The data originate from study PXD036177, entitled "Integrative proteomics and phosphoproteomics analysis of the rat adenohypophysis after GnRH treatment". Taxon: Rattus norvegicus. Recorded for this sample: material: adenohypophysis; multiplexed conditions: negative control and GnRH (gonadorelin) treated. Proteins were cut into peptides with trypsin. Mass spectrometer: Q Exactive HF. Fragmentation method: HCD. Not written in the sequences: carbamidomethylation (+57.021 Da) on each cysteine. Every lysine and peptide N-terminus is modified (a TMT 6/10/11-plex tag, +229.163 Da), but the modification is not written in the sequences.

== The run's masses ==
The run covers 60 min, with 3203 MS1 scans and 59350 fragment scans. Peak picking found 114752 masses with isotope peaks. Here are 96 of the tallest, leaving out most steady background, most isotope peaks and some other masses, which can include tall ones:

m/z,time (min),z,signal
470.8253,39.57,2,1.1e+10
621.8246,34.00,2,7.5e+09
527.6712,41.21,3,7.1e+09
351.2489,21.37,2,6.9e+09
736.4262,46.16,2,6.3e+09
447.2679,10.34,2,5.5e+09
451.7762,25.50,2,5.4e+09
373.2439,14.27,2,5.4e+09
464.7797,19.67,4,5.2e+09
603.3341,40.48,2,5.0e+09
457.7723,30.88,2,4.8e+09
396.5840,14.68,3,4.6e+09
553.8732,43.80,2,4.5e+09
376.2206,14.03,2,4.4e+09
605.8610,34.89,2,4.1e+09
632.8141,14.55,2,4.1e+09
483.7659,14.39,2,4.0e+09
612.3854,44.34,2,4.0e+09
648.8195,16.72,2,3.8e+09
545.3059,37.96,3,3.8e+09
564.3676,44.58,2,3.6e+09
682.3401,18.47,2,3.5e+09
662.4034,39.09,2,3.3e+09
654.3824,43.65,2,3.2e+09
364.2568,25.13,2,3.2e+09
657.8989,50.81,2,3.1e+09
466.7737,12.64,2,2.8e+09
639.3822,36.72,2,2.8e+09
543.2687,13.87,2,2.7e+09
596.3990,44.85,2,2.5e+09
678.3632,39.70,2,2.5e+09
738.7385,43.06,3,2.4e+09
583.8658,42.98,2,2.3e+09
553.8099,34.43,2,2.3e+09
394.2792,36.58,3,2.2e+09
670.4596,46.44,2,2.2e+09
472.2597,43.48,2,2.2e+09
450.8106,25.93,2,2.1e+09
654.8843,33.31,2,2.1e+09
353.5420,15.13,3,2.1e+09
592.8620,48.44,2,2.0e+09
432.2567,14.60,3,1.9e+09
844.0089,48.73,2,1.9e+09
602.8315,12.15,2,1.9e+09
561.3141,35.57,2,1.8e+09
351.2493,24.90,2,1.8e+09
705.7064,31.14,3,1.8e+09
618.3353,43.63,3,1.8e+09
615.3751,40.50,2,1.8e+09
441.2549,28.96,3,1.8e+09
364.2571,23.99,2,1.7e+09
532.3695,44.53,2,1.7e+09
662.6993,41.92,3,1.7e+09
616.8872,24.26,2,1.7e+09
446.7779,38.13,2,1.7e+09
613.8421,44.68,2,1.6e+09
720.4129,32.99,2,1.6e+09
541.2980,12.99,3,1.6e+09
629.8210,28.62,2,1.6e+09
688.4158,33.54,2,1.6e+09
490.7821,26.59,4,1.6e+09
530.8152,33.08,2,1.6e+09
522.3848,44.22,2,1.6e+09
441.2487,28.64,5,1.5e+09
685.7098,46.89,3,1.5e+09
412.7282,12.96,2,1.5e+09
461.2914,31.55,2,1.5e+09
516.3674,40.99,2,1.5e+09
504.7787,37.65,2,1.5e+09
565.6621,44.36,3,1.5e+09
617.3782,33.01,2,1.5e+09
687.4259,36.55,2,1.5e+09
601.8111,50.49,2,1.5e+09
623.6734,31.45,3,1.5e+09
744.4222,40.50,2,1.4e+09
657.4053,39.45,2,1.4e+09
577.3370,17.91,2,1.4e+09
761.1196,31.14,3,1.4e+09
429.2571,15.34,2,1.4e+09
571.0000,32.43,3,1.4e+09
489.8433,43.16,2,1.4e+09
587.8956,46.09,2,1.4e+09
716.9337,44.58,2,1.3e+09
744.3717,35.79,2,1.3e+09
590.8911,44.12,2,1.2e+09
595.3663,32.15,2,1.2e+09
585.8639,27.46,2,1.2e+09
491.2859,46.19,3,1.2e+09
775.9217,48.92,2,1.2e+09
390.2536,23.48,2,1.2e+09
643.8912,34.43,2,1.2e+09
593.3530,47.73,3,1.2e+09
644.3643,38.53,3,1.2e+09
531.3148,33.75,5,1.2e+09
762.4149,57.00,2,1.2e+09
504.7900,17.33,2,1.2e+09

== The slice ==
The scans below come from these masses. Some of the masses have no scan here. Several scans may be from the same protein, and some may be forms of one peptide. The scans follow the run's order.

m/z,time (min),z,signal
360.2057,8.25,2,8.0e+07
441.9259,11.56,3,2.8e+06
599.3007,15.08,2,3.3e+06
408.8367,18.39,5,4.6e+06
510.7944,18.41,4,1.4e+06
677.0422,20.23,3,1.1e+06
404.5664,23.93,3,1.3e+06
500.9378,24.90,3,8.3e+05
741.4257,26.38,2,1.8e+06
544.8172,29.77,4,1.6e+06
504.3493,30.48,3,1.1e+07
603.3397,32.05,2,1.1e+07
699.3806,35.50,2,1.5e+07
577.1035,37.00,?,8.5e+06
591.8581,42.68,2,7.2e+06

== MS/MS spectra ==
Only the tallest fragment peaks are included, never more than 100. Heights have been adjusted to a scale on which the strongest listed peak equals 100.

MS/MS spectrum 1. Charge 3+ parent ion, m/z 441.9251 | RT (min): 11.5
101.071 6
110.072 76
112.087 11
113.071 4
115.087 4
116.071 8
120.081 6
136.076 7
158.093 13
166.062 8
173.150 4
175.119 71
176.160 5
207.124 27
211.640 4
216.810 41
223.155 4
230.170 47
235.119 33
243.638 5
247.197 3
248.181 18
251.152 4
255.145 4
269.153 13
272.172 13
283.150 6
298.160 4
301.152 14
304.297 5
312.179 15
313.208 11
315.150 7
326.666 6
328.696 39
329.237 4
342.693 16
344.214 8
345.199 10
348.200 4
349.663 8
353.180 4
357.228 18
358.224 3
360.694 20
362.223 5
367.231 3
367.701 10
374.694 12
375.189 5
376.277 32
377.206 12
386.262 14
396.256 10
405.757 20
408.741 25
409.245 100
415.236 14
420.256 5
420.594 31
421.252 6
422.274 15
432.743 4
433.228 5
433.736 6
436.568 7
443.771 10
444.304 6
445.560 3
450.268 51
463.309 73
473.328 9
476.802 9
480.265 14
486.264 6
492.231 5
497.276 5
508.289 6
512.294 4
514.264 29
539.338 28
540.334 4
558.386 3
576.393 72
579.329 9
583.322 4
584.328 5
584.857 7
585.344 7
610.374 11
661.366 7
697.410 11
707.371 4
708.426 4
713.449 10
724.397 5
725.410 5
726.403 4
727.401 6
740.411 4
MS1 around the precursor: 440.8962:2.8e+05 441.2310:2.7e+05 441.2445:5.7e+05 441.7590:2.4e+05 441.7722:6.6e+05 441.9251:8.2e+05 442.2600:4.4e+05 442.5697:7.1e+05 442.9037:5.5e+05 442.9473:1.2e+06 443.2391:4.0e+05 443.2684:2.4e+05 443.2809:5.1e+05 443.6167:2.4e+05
Explained peaks:
immonium H 110.072
y2-H2O^2 223.155
whole tag 230.170
y4^2 357.228
b4^2 374.694
y1 376.277
b1 377.206
y5^2 405.757
precursor-CH4SO^3 420.594
b2-CH4SO 450.268
y2 463.309
a2 486.264
b2 514.264
y3-H2O 558.386
y3 576.393
a3 583.322
y4 713.449
Ranked matches:
  M[+15.9949]HPHLSK | 0.99
Source protein: RNA-binding protein with serine-rich domain 1 (Rnps1, Q6AYK1)

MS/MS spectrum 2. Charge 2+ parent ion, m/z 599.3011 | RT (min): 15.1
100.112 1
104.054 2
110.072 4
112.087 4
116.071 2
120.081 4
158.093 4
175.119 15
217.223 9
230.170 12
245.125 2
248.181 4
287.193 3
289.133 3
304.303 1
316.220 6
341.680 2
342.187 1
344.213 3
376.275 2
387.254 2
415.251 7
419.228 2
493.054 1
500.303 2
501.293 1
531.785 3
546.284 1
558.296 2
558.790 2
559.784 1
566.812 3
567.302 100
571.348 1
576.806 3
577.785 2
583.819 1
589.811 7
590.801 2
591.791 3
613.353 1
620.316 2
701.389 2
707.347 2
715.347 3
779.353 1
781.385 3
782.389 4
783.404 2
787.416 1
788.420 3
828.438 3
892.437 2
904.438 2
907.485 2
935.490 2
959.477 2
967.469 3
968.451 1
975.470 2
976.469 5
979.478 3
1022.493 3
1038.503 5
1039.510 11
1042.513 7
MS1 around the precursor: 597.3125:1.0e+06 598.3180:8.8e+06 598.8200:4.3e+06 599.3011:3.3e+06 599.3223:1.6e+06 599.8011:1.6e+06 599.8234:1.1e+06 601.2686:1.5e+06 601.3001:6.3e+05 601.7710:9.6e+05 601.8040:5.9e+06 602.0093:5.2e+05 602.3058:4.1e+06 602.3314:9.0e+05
Explained peaks:
immonium M 104.054
immonium R-NH3 112.087
y1-NH3 158.093
y1 175.119
whole tag 230.170
y2-NH3 289.133
a1 316.220
b1 344.213
precursor-CH4SO^2 567.302
y6 620.316
y7 707.347
b6 779.353
b7-CH4SO 828.438
b7 892.437
b8-CH4SO 959.477
Ranked matches:
  NM[+15.9949]SSGGLMR | 0.90
Source protein: Neurobeachin (Nbea, A0A8I6AP41)

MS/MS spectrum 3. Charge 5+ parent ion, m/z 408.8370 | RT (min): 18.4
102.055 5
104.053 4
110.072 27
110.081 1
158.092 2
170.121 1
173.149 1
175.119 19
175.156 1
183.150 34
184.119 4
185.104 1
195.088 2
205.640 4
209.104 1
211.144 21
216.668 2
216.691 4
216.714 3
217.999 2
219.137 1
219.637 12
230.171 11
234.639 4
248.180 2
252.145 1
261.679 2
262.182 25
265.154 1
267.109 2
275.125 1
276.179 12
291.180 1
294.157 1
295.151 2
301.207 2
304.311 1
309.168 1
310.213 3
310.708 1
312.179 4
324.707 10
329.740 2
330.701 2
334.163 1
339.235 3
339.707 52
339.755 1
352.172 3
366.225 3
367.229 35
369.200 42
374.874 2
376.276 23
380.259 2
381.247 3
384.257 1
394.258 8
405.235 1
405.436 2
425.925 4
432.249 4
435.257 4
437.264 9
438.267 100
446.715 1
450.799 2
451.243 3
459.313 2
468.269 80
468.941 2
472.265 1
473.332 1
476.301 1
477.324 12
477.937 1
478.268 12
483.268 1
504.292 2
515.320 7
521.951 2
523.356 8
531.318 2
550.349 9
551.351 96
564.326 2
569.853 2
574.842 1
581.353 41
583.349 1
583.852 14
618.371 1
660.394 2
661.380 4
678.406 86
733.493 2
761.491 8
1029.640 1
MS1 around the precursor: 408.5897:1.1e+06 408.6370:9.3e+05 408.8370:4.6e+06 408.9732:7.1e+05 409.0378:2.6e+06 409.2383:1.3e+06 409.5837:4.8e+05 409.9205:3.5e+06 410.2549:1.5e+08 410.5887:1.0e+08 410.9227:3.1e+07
Explained peaks:
immonium E 102.055
immonium M 104.053
immonium H 110.072
whole tag 230.171
b2^2 329.740
y1 376.276
b3^2 394.258
precursor-H2O^5 405.235
precursor-NH3^5 405.436
b7^3 435.257
b4^2 450.799
y2-H2O 459.313
y2 477.324
b8^3 478.268
b5^2 515.320
b9^3 521.951
b6-H2O^2 574.842
b6^2 583.852
b5 1029.640
Ranked matches:
  KAEIEHHEMTK | 0.98
Source protein: Protein polybromo-1 (rCG_42310, A6KG07)

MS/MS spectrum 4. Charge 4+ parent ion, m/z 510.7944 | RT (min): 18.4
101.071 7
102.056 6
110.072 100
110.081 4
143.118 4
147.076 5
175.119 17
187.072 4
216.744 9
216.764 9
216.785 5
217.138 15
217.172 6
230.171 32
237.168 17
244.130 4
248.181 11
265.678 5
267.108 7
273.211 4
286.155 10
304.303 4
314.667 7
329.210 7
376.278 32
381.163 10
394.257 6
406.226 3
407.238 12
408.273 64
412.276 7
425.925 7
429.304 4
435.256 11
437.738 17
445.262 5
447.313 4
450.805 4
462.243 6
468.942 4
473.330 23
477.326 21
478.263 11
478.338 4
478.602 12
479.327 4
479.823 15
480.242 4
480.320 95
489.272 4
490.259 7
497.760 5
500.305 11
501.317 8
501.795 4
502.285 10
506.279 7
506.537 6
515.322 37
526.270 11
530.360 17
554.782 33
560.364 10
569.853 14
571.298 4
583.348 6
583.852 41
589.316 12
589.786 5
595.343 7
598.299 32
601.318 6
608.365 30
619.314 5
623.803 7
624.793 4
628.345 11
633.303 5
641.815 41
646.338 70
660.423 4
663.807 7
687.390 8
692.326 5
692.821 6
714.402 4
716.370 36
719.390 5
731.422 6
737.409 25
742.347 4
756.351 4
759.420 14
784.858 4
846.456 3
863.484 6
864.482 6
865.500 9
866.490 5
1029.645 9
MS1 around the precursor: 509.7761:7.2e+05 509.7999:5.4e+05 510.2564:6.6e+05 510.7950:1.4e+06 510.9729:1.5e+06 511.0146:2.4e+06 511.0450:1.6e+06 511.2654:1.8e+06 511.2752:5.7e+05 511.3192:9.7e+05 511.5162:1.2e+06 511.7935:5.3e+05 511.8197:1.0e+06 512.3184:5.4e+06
Same neutral mass as scan 3, at another charge and at about the same time. The peaks in common include scan 3's b3^2, b4^2, b5, b5^2, b6^2, b7^3, y1 and y2.
Explained peaks:
immonium E 102.056
immonium H 110.072
whole tag 230.171
y1 376.278
b3^2 394.257
b7^3 435.256
y5^2 437.738
b4^2 450.805
y2 477.326
y6-NH3^2 497.760
precursor-NH3^4 506.537
b5^2 515.322
b6^2 583.852
y3 608.365
y4-H2O 719.390
y4 737.409
b5 1029.645
Ranked matches:
  KAEIEHHEMTK | 0.99
Source protein: Protein polybromo-1 (rCG_42310, A6KG07)

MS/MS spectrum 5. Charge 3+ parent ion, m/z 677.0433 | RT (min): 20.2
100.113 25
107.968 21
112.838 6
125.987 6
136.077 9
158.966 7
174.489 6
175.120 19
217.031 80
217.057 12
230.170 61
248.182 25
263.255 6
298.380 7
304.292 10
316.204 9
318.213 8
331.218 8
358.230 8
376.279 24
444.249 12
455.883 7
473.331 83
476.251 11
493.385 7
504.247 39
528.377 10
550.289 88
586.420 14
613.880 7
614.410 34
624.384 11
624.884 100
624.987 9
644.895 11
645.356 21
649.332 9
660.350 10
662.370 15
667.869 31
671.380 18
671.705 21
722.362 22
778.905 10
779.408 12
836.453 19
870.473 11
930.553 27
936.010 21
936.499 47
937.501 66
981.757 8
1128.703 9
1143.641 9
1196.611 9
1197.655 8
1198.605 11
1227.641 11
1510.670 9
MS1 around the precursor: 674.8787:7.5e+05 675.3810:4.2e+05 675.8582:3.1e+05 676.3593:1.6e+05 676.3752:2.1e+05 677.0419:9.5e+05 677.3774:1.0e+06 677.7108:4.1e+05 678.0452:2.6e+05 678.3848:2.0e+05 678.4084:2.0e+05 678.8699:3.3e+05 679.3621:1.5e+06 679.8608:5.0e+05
Explained peaks:
whole tag 230.170
b1 358.230
y1 376.279
b6^2 444.249
y2 473.331
b8^2 550.289
y3 586.420
b10-NH3^2 649.332
precursor-NH3^3 671.380
b11^2 722.362
b12^2 778.905
b12^2+i 779.408
y13^2 836.453
b6-NH3 870.473
y6 930.553
b9-NH3 1196.611
Ranked matches:
  QNSATRPDNTEIPK | 0.90
Source protein: Unc-79 homolog, NALCN channel complex subunit (Unc79, A0A8I5ZNV0)

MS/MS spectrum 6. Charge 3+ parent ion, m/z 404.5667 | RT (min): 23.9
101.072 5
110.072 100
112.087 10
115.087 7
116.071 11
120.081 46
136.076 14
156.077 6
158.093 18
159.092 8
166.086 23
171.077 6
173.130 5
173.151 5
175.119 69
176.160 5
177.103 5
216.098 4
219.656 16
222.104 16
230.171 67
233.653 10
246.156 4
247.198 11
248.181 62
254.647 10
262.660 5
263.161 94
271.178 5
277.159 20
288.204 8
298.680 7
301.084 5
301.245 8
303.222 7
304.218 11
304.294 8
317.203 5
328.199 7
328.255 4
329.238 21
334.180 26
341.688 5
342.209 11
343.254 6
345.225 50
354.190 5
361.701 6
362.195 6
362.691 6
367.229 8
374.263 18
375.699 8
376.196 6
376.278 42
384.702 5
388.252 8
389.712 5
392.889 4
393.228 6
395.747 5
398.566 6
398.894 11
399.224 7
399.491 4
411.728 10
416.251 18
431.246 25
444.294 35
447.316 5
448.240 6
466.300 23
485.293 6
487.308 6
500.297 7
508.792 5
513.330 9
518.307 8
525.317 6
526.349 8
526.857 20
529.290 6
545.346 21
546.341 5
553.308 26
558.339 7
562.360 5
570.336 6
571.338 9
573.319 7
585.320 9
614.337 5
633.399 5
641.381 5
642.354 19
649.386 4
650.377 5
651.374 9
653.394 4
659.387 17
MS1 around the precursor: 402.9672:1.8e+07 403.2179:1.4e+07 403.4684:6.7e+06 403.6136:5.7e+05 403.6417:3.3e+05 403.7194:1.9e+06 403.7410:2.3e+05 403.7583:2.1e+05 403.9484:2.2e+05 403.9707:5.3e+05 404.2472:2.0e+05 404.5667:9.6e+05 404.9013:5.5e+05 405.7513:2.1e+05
Explained peaks:
immonium H 110.072
immonium R-NH3 112.087
y1-NH3 158.093
immonium W 159.092
y1 175.119
whole tag 230.171
y2-NH3 271.178
b2^2 277.159
y2 288.204
y3-NH3 328.199
b3^2 334.180
y3 345.225
b4-H2O^2 375.699
b4^2 384.702
a1 388.252
precursor-H2O^3 398.566
precursor-NH3^3 398.894
b1 416.251
y4 444.294
a2 525.317
y5 545.346
b2 553.308
y6-H2O 641.381
y6-NH3 642.354
y6 659.387
Ranked matches:
  WHNTVGLR | 0.99
Source protein: Neurobeachin (Nbea, A0A8I6AP41)

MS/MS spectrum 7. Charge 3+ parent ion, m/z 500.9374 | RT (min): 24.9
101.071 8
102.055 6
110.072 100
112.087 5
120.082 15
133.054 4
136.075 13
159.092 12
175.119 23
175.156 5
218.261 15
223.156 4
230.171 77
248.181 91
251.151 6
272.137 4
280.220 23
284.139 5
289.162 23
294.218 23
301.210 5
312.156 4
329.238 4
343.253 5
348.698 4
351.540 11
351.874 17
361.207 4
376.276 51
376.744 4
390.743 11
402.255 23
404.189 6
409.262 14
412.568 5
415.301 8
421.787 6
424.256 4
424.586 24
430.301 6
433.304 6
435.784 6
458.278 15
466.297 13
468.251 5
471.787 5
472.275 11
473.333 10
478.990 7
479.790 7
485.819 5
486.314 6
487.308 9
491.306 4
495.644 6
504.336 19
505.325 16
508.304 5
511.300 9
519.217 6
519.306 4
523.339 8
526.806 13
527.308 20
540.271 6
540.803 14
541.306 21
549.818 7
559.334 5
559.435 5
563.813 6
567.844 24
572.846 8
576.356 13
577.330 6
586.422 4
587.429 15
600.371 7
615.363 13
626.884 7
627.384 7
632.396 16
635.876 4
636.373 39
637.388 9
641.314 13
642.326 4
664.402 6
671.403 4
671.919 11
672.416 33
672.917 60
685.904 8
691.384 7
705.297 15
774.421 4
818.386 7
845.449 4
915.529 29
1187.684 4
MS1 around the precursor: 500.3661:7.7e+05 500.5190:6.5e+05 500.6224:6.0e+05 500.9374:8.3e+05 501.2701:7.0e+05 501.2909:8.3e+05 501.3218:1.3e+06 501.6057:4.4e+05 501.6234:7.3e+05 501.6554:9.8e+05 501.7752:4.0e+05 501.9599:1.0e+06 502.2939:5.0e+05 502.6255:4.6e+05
Explained peaks:
immonium Q 101.071
immonium Y 136.075
whole tag 230.171
y1 376.276
y2-NH3 487.308
y2 504.336
b2 540.271
y3-NH3 615.363
y3 632.396
b3 641.314
Ranked matches:
  YM[+15.9949]TPMQQK | 0.90
Source protein: Protein polybromo-1 (rCG_42310, A6KG07)

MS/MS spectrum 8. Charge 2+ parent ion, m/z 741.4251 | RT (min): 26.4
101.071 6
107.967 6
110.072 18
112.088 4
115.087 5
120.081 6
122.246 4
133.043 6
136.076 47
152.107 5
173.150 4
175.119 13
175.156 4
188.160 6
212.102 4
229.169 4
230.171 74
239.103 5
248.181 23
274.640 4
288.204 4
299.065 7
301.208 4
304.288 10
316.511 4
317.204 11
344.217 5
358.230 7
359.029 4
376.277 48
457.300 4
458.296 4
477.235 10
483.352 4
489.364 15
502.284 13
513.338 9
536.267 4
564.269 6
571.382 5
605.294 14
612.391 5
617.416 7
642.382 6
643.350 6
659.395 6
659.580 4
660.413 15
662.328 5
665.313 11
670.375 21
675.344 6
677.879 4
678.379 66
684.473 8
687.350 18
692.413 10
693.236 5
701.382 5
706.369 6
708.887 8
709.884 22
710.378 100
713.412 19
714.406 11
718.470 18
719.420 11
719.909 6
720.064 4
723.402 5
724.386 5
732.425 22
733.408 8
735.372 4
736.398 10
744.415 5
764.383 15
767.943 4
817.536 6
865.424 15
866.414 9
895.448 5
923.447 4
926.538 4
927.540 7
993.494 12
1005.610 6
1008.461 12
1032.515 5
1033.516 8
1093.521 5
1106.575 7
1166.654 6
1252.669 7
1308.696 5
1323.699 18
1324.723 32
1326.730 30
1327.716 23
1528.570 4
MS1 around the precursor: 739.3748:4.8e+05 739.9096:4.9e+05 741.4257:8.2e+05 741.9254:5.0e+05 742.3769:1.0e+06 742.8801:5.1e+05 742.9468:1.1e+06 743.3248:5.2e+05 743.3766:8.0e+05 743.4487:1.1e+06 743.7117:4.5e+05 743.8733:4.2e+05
Explained peaks:
immonium Q 101.071
immonium C(cam) 133.043
whole tag 230.171
b1 317.204
y1 376.277
b2 477.235
y2 489.364
a3 536.267
b3 564.269
y3 617.416
b4 665.313
y4 718.470
precursor-H2O^2 732.425
b5 764.383
y5 817.536
b6 865.424
b7 993.494
y7 1005.610
b8 1106.575
Ranked matches:
  SCSTVTQLK | 0.99
Source protein: Unc-79 homolog, NALCN channel complex subunit (Unc79, A0A8I5ZNV0)

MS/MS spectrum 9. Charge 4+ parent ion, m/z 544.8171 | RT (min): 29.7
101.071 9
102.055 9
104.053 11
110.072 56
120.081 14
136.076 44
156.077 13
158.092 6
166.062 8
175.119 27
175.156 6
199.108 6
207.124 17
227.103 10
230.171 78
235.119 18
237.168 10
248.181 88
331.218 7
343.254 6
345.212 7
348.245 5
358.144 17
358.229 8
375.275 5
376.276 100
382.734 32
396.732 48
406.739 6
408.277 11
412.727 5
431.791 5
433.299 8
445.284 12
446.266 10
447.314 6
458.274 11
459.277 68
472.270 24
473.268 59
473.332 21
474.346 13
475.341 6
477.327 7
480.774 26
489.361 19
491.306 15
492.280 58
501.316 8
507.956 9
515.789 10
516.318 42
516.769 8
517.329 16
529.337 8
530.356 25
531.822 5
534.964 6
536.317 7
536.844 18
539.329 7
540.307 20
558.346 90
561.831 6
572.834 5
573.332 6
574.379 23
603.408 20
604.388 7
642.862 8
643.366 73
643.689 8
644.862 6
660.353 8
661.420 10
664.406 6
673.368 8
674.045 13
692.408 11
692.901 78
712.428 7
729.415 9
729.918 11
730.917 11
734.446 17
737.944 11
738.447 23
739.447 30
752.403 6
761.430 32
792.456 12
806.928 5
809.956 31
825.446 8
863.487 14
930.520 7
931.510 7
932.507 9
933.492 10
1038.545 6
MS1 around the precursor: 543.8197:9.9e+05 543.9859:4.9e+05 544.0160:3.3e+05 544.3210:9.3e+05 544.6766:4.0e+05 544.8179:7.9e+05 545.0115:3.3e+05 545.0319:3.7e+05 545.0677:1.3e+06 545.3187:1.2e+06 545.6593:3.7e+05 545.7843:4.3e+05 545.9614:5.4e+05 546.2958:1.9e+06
Explained peaks: none made
Ranked matches: no reliable match

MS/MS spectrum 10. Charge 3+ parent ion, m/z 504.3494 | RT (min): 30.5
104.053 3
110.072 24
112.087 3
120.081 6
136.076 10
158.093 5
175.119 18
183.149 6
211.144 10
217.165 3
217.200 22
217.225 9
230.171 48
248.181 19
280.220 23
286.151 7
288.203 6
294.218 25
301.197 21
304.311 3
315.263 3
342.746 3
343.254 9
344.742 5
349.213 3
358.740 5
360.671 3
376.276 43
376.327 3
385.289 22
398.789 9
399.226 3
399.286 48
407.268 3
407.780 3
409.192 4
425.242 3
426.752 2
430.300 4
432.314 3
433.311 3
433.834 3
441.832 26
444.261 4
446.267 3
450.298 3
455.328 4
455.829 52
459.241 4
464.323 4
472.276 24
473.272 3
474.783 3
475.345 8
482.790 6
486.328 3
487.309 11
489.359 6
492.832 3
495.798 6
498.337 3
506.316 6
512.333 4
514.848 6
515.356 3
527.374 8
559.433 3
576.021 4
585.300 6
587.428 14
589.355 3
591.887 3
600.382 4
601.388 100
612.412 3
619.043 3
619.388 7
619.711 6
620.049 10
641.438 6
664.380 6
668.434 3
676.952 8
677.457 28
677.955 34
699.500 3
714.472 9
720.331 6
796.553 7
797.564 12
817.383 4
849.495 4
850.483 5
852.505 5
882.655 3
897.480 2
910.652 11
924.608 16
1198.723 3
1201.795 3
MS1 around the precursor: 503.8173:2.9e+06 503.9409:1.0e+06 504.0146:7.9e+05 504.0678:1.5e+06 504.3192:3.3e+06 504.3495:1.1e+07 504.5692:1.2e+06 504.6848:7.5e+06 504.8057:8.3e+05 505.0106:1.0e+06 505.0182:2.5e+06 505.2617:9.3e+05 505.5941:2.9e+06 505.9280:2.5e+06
Explained peaks:
whole tag 230.171
b1^2 294.218
y3^2 301.197
b2^2 342.746
y1 376.276
b3^2 399.286
b4^2 455.829
y2-NH3 487.309
a1 559.433
b1 587.428
y3 601.388
y4 714.472
b3 797.564
a4 882.655
b4 910.652
y6 924.608
Ranked matches:
  KPIIPQK | 0.90
Source protein: Protein polybromo-1 (rCG_42310, A6KG07)

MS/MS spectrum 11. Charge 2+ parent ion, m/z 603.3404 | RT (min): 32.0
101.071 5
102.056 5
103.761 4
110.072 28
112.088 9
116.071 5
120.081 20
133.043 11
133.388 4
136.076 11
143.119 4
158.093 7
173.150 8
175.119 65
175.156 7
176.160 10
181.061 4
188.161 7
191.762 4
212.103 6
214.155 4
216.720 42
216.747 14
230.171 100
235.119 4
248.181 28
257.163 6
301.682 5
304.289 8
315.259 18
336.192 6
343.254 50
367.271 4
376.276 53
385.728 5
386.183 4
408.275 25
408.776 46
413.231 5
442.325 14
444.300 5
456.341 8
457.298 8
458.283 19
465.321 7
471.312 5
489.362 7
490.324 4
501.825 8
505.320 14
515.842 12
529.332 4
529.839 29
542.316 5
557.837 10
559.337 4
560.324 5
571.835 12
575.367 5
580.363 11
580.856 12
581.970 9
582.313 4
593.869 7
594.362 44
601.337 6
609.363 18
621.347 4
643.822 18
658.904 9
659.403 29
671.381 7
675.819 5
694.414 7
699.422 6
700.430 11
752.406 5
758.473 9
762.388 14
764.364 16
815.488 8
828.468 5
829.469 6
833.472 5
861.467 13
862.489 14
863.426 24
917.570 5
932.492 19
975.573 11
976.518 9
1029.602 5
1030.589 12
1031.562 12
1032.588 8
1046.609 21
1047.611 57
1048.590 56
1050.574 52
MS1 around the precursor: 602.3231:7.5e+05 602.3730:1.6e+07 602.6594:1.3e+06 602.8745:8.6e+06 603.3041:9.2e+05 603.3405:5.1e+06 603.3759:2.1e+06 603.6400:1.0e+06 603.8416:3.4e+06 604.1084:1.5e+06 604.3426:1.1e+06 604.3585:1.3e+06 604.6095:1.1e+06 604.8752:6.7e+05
Explained peaks:
immonium R-NH3 112.088
immonium C(cam) 133.043
y1-NH3 158.093
y1 175.119
whole tag 230.171
y2-NH3 257.163
a1 315.259
b1 343.254
b2 442.325
y4 444.300
b4 762.388
y6 764.364
b5 861.467
y7 863.426
b6 932.492
b7 1031.562
Ranked matches:
  LVCCVAVR | 0.99
Source protein: Neurobeachin (Nbea, A0A8I6AP41)

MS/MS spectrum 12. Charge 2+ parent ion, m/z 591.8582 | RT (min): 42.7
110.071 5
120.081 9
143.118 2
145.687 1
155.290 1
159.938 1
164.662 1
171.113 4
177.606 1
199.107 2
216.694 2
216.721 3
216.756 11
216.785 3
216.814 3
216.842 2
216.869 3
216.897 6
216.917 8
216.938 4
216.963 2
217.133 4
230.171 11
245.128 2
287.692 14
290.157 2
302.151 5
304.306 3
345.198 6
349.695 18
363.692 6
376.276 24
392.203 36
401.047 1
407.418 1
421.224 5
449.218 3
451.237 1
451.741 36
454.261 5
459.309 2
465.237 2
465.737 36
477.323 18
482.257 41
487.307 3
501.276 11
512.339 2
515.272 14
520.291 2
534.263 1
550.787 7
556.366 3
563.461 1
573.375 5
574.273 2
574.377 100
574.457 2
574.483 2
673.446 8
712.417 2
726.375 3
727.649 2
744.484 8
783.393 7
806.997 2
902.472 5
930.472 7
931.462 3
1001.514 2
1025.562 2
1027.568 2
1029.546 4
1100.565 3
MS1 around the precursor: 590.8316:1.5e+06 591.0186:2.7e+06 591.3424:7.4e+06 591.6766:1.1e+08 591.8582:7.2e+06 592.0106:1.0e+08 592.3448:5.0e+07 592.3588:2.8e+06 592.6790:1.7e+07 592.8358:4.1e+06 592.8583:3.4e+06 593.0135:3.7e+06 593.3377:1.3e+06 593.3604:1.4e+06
Explained peaks: none made
Ranked matches: no confident match
Part of the spectrum fits: DHPFGFVAVPTK, 3+, precursor 591.68. Ions: y1 376.276, y2 477.323, b2 482.257, y3 574.377, y4 673.446, b4 726.375, y5 744.484, b6 930.472

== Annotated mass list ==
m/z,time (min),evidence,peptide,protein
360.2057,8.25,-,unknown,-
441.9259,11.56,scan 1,M[+15.9949]HPHLSK,Rnps1
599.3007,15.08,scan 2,NM[+15.9949]SSGGLMR,Nbea
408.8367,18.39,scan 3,KAEIEHHEMTK,Protein polybromo-1 (A6KG07)
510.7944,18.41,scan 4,KAEIEHHEMTK,Protein polybromo-1 (A6KG07)
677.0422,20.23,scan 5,QNSATRPDNTEIPK,Unc79
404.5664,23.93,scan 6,WHNTVGLR,Nbea
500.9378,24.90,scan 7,YM[+15.9949]TPMQQK,Protein polybromo-1 (A6KG07)
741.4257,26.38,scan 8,SCSTVTQLK,Unc79
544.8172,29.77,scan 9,unknown,-
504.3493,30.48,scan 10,KPIIPQK,Protein polybromo-1 (A6KG07)
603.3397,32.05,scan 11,LVCCVAVR,Nbea
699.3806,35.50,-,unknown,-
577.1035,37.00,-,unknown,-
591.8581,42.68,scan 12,unknown,-

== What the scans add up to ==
- Scans 2, 6 and 11: 3 peptides of Neurobeachin (Nbea, A0A8I6AP41). These scans cover residues 1450-1458, 1463-1470 and 2639-2646 of its 2956 residues.
- Scans 3, 4, 7 and 10: 3 peptides of Protein polybromo-1 (rCG_42310, A6KG07). These scans cover residues 251-261, 589-596 and 1161-1167 of its 1894 residues.
- Scans 5 and 8: 2 peptides of Unc-79 homolog, NALCN channel complex subunit (Unc79, A0A8I5ZNV0). These scans cover residues 620-628 and 1628-1641 of its 2707 residues.